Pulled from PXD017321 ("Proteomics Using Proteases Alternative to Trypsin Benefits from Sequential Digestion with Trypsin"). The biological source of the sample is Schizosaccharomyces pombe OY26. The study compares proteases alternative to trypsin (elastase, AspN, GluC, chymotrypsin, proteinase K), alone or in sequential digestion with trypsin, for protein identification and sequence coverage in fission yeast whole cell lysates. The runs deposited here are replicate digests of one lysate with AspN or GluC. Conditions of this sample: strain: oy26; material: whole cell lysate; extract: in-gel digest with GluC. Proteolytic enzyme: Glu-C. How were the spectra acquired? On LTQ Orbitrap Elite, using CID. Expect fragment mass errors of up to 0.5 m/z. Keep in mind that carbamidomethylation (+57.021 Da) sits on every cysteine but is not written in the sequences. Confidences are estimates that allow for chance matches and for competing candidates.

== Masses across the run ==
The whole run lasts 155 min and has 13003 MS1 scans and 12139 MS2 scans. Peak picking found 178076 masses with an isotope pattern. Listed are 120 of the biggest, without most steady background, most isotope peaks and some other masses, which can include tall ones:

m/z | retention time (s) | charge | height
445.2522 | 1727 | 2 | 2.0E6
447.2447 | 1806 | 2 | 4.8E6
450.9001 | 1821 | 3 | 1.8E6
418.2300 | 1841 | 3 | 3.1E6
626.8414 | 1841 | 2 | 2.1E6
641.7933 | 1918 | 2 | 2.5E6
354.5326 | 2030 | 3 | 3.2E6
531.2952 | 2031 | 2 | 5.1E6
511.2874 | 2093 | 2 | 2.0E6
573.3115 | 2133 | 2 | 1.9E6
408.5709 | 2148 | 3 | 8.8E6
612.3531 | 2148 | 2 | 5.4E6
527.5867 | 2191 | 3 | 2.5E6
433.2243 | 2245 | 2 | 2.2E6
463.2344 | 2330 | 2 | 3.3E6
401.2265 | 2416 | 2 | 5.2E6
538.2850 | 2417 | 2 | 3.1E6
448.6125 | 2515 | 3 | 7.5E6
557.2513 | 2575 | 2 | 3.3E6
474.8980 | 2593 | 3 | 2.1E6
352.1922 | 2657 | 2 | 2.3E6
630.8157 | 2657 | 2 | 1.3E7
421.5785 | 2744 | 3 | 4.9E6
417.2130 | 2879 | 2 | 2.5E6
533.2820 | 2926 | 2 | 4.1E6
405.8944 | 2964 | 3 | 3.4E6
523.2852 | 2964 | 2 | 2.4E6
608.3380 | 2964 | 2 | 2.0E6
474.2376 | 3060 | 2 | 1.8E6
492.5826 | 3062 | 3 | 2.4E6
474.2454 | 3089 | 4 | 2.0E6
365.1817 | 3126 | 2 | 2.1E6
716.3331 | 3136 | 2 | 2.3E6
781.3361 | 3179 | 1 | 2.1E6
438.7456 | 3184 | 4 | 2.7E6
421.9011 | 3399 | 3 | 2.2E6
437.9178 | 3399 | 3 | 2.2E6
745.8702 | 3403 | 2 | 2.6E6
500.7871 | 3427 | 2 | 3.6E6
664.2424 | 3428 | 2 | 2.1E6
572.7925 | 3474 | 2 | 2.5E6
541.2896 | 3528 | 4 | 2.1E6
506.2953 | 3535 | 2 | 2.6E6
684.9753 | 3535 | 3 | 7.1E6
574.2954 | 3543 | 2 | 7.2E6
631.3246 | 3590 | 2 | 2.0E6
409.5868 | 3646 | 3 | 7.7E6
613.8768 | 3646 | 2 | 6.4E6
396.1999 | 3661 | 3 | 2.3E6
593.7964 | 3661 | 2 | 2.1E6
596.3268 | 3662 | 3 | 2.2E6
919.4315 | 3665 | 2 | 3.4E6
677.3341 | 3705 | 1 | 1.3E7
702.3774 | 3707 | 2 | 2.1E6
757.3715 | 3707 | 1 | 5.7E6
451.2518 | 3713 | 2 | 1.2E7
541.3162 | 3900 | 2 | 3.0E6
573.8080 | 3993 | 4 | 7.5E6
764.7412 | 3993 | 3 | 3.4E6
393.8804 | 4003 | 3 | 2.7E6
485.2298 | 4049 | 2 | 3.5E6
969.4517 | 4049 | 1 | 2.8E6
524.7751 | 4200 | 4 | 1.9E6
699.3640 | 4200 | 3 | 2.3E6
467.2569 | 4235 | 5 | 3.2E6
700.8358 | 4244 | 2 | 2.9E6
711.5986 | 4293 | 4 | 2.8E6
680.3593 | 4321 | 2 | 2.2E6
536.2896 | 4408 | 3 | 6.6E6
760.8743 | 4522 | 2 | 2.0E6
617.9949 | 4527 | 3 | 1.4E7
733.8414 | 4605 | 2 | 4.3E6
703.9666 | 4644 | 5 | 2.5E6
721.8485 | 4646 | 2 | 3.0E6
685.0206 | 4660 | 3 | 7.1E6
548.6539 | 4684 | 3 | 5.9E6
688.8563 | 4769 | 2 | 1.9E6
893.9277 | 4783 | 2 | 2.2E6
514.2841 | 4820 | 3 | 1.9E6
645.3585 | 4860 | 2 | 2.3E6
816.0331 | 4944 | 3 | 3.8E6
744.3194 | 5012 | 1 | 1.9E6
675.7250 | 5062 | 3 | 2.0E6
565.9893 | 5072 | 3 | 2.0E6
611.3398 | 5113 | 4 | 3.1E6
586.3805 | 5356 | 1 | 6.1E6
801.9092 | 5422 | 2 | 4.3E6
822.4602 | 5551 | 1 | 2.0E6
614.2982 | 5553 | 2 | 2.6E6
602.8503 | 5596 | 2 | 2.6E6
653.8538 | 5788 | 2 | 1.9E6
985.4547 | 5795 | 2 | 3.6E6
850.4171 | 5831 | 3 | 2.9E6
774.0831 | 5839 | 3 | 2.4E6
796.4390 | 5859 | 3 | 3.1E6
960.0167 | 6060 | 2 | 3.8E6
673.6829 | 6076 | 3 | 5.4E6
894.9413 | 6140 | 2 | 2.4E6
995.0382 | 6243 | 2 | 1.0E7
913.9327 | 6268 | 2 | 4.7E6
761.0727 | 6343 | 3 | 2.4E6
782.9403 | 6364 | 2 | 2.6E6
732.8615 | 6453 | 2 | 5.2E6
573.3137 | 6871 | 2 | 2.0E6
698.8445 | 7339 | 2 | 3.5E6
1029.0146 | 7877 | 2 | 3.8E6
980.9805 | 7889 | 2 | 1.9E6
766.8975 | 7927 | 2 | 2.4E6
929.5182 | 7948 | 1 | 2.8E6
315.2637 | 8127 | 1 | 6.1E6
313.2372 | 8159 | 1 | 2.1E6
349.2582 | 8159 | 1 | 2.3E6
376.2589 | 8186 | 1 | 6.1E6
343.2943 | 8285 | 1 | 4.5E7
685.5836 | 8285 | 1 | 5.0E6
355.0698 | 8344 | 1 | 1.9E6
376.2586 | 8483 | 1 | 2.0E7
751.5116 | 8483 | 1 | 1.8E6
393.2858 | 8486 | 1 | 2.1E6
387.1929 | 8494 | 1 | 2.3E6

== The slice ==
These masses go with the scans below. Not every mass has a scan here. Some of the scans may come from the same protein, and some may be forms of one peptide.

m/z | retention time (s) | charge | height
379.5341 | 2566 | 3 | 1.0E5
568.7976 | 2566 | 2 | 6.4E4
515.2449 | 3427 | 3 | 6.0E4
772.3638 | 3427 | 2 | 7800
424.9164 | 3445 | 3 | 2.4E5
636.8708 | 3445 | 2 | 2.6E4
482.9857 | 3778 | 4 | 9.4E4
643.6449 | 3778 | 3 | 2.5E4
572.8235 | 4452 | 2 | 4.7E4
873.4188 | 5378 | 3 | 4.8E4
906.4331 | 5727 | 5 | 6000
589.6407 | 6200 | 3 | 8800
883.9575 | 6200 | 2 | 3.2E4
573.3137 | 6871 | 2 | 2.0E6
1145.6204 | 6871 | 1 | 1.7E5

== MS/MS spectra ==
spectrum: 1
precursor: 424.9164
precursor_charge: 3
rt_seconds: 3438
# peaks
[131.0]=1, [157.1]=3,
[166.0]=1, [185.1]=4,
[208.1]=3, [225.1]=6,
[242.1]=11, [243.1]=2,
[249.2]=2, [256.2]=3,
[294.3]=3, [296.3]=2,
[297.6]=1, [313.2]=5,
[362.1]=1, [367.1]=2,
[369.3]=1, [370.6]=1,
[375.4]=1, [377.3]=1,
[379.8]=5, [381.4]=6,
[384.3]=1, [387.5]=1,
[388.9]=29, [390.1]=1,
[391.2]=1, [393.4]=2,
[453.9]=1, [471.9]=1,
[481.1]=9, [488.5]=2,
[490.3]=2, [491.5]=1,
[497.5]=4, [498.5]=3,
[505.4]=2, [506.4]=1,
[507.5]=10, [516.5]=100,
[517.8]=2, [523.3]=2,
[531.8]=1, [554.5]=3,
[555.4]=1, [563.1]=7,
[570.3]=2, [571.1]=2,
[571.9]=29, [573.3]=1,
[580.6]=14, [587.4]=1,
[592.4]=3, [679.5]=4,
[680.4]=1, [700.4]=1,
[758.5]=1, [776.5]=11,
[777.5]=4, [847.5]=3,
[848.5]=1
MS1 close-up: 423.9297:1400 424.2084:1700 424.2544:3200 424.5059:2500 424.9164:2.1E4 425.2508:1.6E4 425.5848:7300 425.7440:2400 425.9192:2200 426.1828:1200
Proposed peptide: IQALAPSSMKVK
Certainty: 0.99
Next best: none
Protein: Actin (act1, P10989)
Ions assigned: b2-17 (225.1); b2 (242.1); b3 (313.2); y7-18(2+) (379.8); y7(2+) (388.9); y9(2+) (481.1); b5 (497.5); y4 (505.4); y10-18(2+) (507.5); y10(2+) (516.5); y11(2+) (580.6); y5 (592.4); y6 (679.5); y6 iso1 (680.4); y7 (776.5); y7 iso1 (777.5); y8 (847.5); y8 iso1 (848.5)

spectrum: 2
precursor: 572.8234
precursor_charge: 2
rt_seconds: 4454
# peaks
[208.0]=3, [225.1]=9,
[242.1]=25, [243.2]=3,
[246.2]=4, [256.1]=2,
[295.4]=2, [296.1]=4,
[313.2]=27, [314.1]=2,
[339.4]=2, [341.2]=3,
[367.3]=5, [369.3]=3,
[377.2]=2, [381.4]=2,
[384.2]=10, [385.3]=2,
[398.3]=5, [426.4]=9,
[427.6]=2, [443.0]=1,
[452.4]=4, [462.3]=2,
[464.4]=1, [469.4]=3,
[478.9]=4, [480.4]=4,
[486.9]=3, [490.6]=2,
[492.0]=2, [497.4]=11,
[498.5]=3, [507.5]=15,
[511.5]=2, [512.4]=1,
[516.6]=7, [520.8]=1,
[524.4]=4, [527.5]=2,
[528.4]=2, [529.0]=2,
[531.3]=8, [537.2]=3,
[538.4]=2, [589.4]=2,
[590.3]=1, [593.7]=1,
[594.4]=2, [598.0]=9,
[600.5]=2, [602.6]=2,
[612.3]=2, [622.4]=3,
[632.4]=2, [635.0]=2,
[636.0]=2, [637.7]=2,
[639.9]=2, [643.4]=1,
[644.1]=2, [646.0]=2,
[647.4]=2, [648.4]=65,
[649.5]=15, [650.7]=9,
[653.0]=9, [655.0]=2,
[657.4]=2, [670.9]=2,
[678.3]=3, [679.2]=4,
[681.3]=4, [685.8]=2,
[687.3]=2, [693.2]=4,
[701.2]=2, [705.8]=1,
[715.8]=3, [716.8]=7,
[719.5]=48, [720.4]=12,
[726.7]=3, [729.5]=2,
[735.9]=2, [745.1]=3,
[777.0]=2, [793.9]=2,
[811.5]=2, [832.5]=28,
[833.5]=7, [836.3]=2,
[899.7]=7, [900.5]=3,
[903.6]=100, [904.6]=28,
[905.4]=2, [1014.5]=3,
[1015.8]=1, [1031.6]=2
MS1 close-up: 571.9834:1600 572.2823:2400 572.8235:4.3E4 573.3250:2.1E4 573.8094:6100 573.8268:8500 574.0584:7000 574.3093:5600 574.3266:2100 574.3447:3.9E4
Relative to scan 1, the neutral mass is about 128.10 Da lighter. Recurring here: that scan's b2, b3 and b5. Shifted by that mass, divided by the ion's charge: scan 1's y7 to 648.4 (y6 here), y8 to 719.5 (y7 here), y10(2+) to 452.4 (y9(2+) here).
Proposed peptide: IQALAPSSMKV
Certainty: 0.99
Next best: none
Protein: Actin (act1, P10989)
Ions assigned: b2-17 (225.1); b2 (242.1); b3-17 (296.1); b3 (313.2); a4 (398.3); b4 (426.4); b4 iso1 (427.6); y9(2+) (452.4); a5 (469.4); b5-17 (480.4); b5 (497.4); b5 iso1 (498.5); y10-18(2+) (507.5); y6 (648.4); y6 iso1 (649.5); y7 (719.5); y7 iso1 (720.4); y8 (832.5); y8 iso1 (833.5); y9 (903.6); y9 iso1 (904.6); y10 (1031.6)

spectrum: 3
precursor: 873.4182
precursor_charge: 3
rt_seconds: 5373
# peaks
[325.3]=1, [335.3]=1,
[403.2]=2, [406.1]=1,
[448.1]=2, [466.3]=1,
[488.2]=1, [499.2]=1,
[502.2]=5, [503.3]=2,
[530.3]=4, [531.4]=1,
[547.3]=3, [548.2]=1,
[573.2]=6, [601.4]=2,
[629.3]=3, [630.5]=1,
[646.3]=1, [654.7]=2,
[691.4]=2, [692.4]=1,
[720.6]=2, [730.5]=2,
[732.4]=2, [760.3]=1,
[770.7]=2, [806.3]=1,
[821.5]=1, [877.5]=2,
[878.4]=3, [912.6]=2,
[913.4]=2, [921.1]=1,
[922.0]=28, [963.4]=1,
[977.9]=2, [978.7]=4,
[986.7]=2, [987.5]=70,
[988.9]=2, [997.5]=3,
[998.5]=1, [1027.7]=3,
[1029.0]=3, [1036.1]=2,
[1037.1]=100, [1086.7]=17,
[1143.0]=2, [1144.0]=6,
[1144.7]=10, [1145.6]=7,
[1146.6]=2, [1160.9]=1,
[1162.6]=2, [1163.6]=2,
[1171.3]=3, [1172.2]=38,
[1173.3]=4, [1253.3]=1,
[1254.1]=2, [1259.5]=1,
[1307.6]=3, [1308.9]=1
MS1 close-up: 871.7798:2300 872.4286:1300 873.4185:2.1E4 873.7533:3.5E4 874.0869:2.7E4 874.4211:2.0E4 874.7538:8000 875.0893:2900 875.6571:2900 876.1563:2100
Proposed peptide: LYGNVVMSGGTTMYPGIADRMQKE
Certainty: 0.99
Next best: none
Protein: Actin (act1, P10989)
Ions assigned: b5-17 (530.3); b5-17 iso1 (531.4); b5 (547.3); b5 iso1 (548.2); b6-17 (629.3); b6-17 iso1 (630.5); y5 (691.4); y5 iso1 (692.4); y7 (877.5); y16(2+) (878.4); y19-18(2+) (1027.7); y21(2+) (1143.0); y10 (1144.7); y10 iso1 (1145.6); b22(2+) (1172.2); y11 (1307.6)

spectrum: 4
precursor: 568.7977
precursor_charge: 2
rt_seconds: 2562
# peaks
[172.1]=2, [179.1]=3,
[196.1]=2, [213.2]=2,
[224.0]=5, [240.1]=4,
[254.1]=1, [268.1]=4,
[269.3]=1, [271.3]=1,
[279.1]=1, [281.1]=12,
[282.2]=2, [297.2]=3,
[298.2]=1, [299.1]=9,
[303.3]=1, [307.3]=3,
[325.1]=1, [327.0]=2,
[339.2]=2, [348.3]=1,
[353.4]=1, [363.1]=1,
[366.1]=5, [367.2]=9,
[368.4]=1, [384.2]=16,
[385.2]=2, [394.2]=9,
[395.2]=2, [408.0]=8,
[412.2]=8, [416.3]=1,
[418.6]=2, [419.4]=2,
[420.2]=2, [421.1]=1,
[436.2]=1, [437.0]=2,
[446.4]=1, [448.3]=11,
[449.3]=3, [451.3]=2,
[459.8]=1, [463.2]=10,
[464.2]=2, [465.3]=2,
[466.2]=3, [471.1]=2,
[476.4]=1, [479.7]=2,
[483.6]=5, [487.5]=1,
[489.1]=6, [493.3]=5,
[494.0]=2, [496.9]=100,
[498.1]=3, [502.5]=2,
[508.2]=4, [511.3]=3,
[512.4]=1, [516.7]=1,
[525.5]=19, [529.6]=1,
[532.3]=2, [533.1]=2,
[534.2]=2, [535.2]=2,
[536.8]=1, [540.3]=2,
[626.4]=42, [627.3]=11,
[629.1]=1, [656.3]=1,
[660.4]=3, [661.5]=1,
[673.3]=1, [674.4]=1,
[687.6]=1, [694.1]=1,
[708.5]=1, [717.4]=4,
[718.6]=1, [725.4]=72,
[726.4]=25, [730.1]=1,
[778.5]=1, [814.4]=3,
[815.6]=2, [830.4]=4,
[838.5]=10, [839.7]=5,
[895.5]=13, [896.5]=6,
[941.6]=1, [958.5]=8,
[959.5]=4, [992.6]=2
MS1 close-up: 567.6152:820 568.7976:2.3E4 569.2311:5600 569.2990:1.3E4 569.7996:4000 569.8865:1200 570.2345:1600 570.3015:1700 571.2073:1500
Proposed peptide: SGPGIVYRKC
Certainty: 0.99
Next best: none
Protein: Actin (act1, P10989)
Ions assigned: y1 (179.1); b3-18 (224.0); b4-18 (281.1); b4 (299.1); a5 (384.2); b5-18 (394.2); b5-18 iso1 (395.2); b5 (412.2); y7(2+) (448.3); y3 (463.2); y3 iso1 (464.2); b6-18 (493.3); y8(2+) (496.9); b6 (511.3); b6 iso1 (512.4); y9(2+) (525.5); y4 (626.4); y4 iso1 (627.3); y5 (725.4); y5 iso1 (726.4); b8 (830.4); y6 (838.5); y6 iso1 (839.7); y7 (895.5); y7 iso1 (896.5); b9 (958.5); b9 iso1 (959.5)

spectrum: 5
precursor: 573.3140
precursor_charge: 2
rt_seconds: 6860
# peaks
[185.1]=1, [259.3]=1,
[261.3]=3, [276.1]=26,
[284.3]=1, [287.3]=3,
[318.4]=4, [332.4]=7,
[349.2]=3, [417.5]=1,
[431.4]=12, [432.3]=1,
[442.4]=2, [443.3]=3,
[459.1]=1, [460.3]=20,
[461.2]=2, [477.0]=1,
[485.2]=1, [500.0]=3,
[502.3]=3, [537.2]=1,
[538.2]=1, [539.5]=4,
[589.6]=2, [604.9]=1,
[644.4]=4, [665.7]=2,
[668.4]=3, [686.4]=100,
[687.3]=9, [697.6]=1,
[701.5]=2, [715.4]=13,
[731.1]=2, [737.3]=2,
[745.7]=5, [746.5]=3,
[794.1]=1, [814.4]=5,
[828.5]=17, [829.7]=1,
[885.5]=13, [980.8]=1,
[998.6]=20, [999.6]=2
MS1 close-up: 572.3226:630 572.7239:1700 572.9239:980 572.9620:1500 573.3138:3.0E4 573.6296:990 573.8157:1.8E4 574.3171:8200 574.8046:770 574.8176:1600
Proposed peptide: ALFQPSALGLE
Certainty: 0.99
Next best: none
Protein: Actin (act1, P10989)
Ions assigned: y2 (261.3); y3 (318.4); b3 (332.4); y4 (431.4); b4-17 (443.3); b4 (460.3); b4 iso1 (461.2); y5 (502.3); b6 (644.4); y7-18 (668.4); y7 (686.4); y7 iso1 (687.3); b7 (715.4); y8 (814.4); b8 (828.5); b9 (885.5); b10 (998.6); b10 iso1 (999.6)

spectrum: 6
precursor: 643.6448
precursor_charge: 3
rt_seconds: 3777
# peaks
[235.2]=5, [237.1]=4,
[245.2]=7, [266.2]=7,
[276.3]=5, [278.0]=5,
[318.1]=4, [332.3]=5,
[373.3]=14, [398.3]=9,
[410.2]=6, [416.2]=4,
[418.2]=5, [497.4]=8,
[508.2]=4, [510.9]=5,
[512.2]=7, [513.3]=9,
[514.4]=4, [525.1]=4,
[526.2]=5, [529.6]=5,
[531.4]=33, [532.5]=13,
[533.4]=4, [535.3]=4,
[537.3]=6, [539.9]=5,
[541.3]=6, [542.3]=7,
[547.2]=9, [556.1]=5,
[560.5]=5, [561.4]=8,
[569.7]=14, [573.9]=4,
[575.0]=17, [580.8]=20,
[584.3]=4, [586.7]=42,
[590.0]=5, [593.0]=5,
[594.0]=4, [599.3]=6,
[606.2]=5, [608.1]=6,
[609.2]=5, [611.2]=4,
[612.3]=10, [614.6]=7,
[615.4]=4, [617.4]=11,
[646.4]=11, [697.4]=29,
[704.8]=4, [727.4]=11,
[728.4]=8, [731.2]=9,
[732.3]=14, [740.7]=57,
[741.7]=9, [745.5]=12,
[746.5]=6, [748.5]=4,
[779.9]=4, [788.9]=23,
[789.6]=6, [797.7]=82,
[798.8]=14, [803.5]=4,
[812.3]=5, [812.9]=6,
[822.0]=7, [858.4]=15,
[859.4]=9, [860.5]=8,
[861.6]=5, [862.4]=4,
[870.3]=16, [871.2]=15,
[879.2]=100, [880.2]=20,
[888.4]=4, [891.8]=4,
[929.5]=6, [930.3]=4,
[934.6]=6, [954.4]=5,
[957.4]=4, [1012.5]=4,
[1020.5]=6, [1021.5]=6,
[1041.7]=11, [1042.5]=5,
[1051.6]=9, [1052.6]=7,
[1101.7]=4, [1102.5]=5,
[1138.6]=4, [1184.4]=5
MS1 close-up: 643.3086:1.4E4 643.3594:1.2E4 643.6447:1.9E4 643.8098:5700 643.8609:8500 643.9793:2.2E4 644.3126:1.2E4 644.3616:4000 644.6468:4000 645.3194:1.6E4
Proposed peptide: ATYNSIMKCDVDIRKD
Certainty: 0.99
Next best: none
Protein: Actin (act1, P10989)
Ions assigned: y6(2+) (373.3); y3 (418.2); y8(2+) (510.9); y4-18 (513.3); y4 (531.4); y4 iso1 (532.5); b5 (537.3); y9(2+) (575.0); y14(3+) (586.7); y5 (646.4); y6-18 (727.4); y12(2+) (740.7); y6 (745.5); y6 iso1 (746.5); y13(2+) (797.7); y14(2+) (879.2); y15(2+) (929.5); y8 (1020.5); b9-18 (1051.6); b9-18 iso1 (1052.6); b10 (1184.4)

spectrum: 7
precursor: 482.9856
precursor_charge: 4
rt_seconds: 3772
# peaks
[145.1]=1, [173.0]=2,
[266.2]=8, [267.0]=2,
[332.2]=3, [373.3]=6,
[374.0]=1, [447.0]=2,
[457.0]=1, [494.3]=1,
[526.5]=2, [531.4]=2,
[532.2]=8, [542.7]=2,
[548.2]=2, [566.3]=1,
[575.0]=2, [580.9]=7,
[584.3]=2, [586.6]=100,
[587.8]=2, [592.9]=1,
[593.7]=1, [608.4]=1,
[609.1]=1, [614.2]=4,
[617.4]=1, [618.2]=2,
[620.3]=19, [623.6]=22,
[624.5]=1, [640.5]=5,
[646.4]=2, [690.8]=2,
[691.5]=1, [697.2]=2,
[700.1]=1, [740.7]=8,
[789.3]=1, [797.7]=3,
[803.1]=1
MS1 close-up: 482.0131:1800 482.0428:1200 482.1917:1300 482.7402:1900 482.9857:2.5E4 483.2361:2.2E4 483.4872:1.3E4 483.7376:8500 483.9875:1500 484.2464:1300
The same neutral mass as scan 6, at another charge and at about the same time. The peaks in common include that scan's y5, y6(2+), y9(2+), y12(2+), y13(2+) and y14(3+).
Proposed peptide: ATYNSIMKCDVDIRKD
Certainty: 0.99
Next best: none
Protein: Actin (act1, P10989)
Ions assigned: b2 (173.0); y4(2+) (266.2); y6(2+) (373.3); y13(3+) (532.2); y9(2+) (575.0); y14(3+) (586.6); y15(3+) (620.3); y10(2+) (640.5); y5 (646.4); b12-18(2+) (690.8); y11(2+) (697.2); y12(2+) (740.7); y13(2+) (797.7)

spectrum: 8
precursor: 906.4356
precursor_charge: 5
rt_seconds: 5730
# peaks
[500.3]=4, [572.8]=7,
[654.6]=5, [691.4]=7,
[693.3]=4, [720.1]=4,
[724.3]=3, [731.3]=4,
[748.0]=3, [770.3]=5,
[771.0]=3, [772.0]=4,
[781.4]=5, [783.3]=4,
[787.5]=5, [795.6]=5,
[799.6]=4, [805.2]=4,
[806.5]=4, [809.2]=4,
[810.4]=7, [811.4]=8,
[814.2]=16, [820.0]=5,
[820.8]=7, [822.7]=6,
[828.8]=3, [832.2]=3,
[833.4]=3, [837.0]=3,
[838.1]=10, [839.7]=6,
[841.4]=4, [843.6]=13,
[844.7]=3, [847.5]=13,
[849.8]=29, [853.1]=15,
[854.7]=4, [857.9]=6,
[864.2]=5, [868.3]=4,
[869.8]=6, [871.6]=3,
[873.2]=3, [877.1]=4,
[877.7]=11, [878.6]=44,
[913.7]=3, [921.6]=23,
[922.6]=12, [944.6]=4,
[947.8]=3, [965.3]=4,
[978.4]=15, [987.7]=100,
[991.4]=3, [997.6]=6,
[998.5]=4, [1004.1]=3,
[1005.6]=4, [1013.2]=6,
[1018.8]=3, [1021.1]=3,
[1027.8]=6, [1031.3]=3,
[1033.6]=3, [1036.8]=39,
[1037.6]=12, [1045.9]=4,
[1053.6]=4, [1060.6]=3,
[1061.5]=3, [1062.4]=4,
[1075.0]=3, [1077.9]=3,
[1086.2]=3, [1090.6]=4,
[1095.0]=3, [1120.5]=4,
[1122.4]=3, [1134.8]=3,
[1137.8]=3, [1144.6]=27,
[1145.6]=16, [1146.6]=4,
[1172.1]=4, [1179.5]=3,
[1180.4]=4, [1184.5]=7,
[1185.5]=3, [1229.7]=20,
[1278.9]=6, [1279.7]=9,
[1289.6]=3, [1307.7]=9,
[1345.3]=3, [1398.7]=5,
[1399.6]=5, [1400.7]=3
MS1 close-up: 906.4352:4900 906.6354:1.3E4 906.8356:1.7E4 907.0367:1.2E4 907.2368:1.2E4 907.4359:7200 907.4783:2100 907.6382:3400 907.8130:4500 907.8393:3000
Against scan 3, this peptide measures about 1909.91 Da heavier. The peaks in common include scan 3's y5, y10 and y11.
Proposed peptide: ATYNSIMKCDVDIRKDLYGNVVMSGGTTMYPGIADRMQKE
Certainty: 0.90
Next best: none
Protein: Actin (act1, P10989)
Ions assigned: y5 (691.4); b7 (781.4); b22(3+) (853.1); y17(2+) (921.6); y19(2+) (1036.8); y10 (1144.6); y10 iso1 (1145.6); b10 (1184.5); b10 iso1 (1185.5); y11 (1307.7)

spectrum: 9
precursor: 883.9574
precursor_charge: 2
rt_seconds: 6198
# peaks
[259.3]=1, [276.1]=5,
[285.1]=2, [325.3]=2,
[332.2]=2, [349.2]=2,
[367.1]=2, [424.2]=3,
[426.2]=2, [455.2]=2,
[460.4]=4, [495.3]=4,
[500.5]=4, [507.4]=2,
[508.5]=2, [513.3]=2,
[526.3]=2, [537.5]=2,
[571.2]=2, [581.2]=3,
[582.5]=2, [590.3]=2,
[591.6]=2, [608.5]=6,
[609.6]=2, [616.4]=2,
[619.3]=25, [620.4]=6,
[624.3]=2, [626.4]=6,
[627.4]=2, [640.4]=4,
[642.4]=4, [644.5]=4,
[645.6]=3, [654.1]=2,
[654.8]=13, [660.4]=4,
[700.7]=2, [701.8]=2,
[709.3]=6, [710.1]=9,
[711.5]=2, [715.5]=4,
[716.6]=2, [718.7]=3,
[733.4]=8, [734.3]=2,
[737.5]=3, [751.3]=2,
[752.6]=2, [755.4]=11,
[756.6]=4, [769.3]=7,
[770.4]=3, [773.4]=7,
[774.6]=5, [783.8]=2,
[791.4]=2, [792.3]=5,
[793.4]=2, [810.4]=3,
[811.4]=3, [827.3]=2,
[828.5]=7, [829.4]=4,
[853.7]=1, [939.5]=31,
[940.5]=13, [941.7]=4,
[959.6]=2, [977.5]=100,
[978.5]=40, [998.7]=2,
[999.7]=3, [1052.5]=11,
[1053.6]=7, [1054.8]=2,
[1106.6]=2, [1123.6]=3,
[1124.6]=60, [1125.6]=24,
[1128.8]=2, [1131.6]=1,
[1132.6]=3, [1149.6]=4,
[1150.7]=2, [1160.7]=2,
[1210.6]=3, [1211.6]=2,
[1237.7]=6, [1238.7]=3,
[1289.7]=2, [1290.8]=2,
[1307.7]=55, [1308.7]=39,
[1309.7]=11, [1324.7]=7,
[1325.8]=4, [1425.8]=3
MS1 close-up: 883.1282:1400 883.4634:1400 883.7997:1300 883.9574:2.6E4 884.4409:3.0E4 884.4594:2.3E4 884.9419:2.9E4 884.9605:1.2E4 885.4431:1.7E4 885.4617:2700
Relative to scan 5, this peptide measures about 621.29 Da heavier. The peaks in common include that scan's b3, b4, b6, b7, b8 and b10. Shifted by that mass: that scan's y3 to 939.5 (y9 here), y4 to 1052.5 (y10 here), y5 to 1123.6 (y11 here), y7 to 1307.7 (y13 here).
Proposed peptide: ALFQPSALGLENAGIHE
Certainty: 0.99
Next best: none
Protein: Actin (act1, P10989)
Ions assigned: y2 (285.1); b3 (332.2); y4 (455.2); b4 (460.4); y5 (526.3); b6-18 (626.4); y6 (640.4); b6 (644.5); y13(2+) (654.8); b7 (715.5); y7-18 (751.3); y7 (769.3); y7 iso1 (770.4); b8-18 (810.4); b8-17 (811.4); b8 (828.5); b8 iso1 (829.4); y9 (939.5); y9 iso1 (940.5); b10 (998.7); y10 (1052.5); y10 iso1 (1053.6); y11 (1123.6); y12 (1210.6); y12 iso1 (1211.6); y13-18 (1289.7); y13-18 iso1 (1290.8); y13 (1307.7); y13 iso1 (1308.7)

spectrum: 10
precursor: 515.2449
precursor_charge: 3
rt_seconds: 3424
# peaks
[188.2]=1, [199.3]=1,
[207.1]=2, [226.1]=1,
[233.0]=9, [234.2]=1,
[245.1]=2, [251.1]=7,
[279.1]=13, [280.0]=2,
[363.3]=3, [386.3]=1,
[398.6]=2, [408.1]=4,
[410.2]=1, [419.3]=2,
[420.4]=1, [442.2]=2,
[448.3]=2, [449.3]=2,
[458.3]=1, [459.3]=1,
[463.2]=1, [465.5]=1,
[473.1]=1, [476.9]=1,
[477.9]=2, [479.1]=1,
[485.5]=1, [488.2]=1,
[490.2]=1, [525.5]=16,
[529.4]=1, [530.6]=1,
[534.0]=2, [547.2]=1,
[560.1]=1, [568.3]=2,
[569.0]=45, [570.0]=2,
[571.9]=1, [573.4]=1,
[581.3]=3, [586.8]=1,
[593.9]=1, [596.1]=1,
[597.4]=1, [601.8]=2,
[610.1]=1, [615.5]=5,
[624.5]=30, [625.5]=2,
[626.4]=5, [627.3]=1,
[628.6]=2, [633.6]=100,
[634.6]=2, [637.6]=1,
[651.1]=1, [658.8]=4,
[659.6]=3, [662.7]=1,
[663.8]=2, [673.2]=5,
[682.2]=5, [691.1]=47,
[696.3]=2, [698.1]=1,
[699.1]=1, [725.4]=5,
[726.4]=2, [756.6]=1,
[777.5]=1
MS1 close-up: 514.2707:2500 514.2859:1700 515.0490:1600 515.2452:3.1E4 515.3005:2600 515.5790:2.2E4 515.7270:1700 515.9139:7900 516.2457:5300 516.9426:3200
Compared with scan 4, the neutral mass is about 407.13 Da heavier. The peaks in common include scan 4's y4, y5, y7(2+) and y9(2+).
Proposed peptide: YDESGPGIVYRKC
Certainty: 0.99
Next best: none
Protein: Actin (act1, P10989)
Ions assigned: a2 (251.1); b2 (279.1); y5(2+) (363.3); b3 (408.1); y7(2+) (448.3); y9(2+) (525.5); y10(2+) (569.0); y11-18(2+) (624.5); y4 (626.4); y4 iso1 (627.3); y11(2+) (633.6); y12(2+) (691.1); y5 (725.4); y5 iso1 (726.4)

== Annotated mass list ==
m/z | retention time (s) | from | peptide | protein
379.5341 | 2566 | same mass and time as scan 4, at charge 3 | SGPGIVYRKC | act1
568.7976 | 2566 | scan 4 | SGPGIVYRKC | act1
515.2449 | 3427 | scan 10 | YDESGPGIVYRKC | act1
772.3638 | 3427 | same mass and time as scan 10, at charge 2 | YDESGPGIVYRKC | act1
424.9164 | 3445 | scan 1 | IQALAPSSMKVK | act1
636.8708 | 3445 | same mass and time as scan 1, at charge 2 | IQALAPSSMKVK | act1
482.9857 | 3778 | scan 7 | ATYNSIMKCDVDIRKD | act1
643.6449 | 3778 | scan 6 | ATYNSIMKCDVDIRKD | act1
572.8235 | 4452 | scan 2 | IQALAPSSMKV | act1
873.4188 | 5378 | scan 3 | LYGNVVMSGGTTMYPGIADRMQKE | act1
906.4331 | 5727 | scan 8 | ATYNSIMKCDVDIRKDLYGNVVMSGGTTMYPGIADRMQKE | act1
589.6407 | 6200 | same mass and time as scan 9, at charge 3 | ALFQPSALGLENAGIHE | act1
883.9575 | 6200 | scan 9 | ALFQPSALGLENAGIHE | act1
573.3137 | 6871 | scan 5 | ALFQPSALGLE | act1
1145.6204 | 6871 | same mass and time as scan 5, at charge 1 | ALFQPSALGLE | act1

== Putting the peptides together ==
- Scans 1, 2, 3, 4, 5, 6, 7, 8, 9 and 10: 9 peptides of Actin (act1, P10989). These scans cover residues 260-328 and 362-374 of its 375 residues.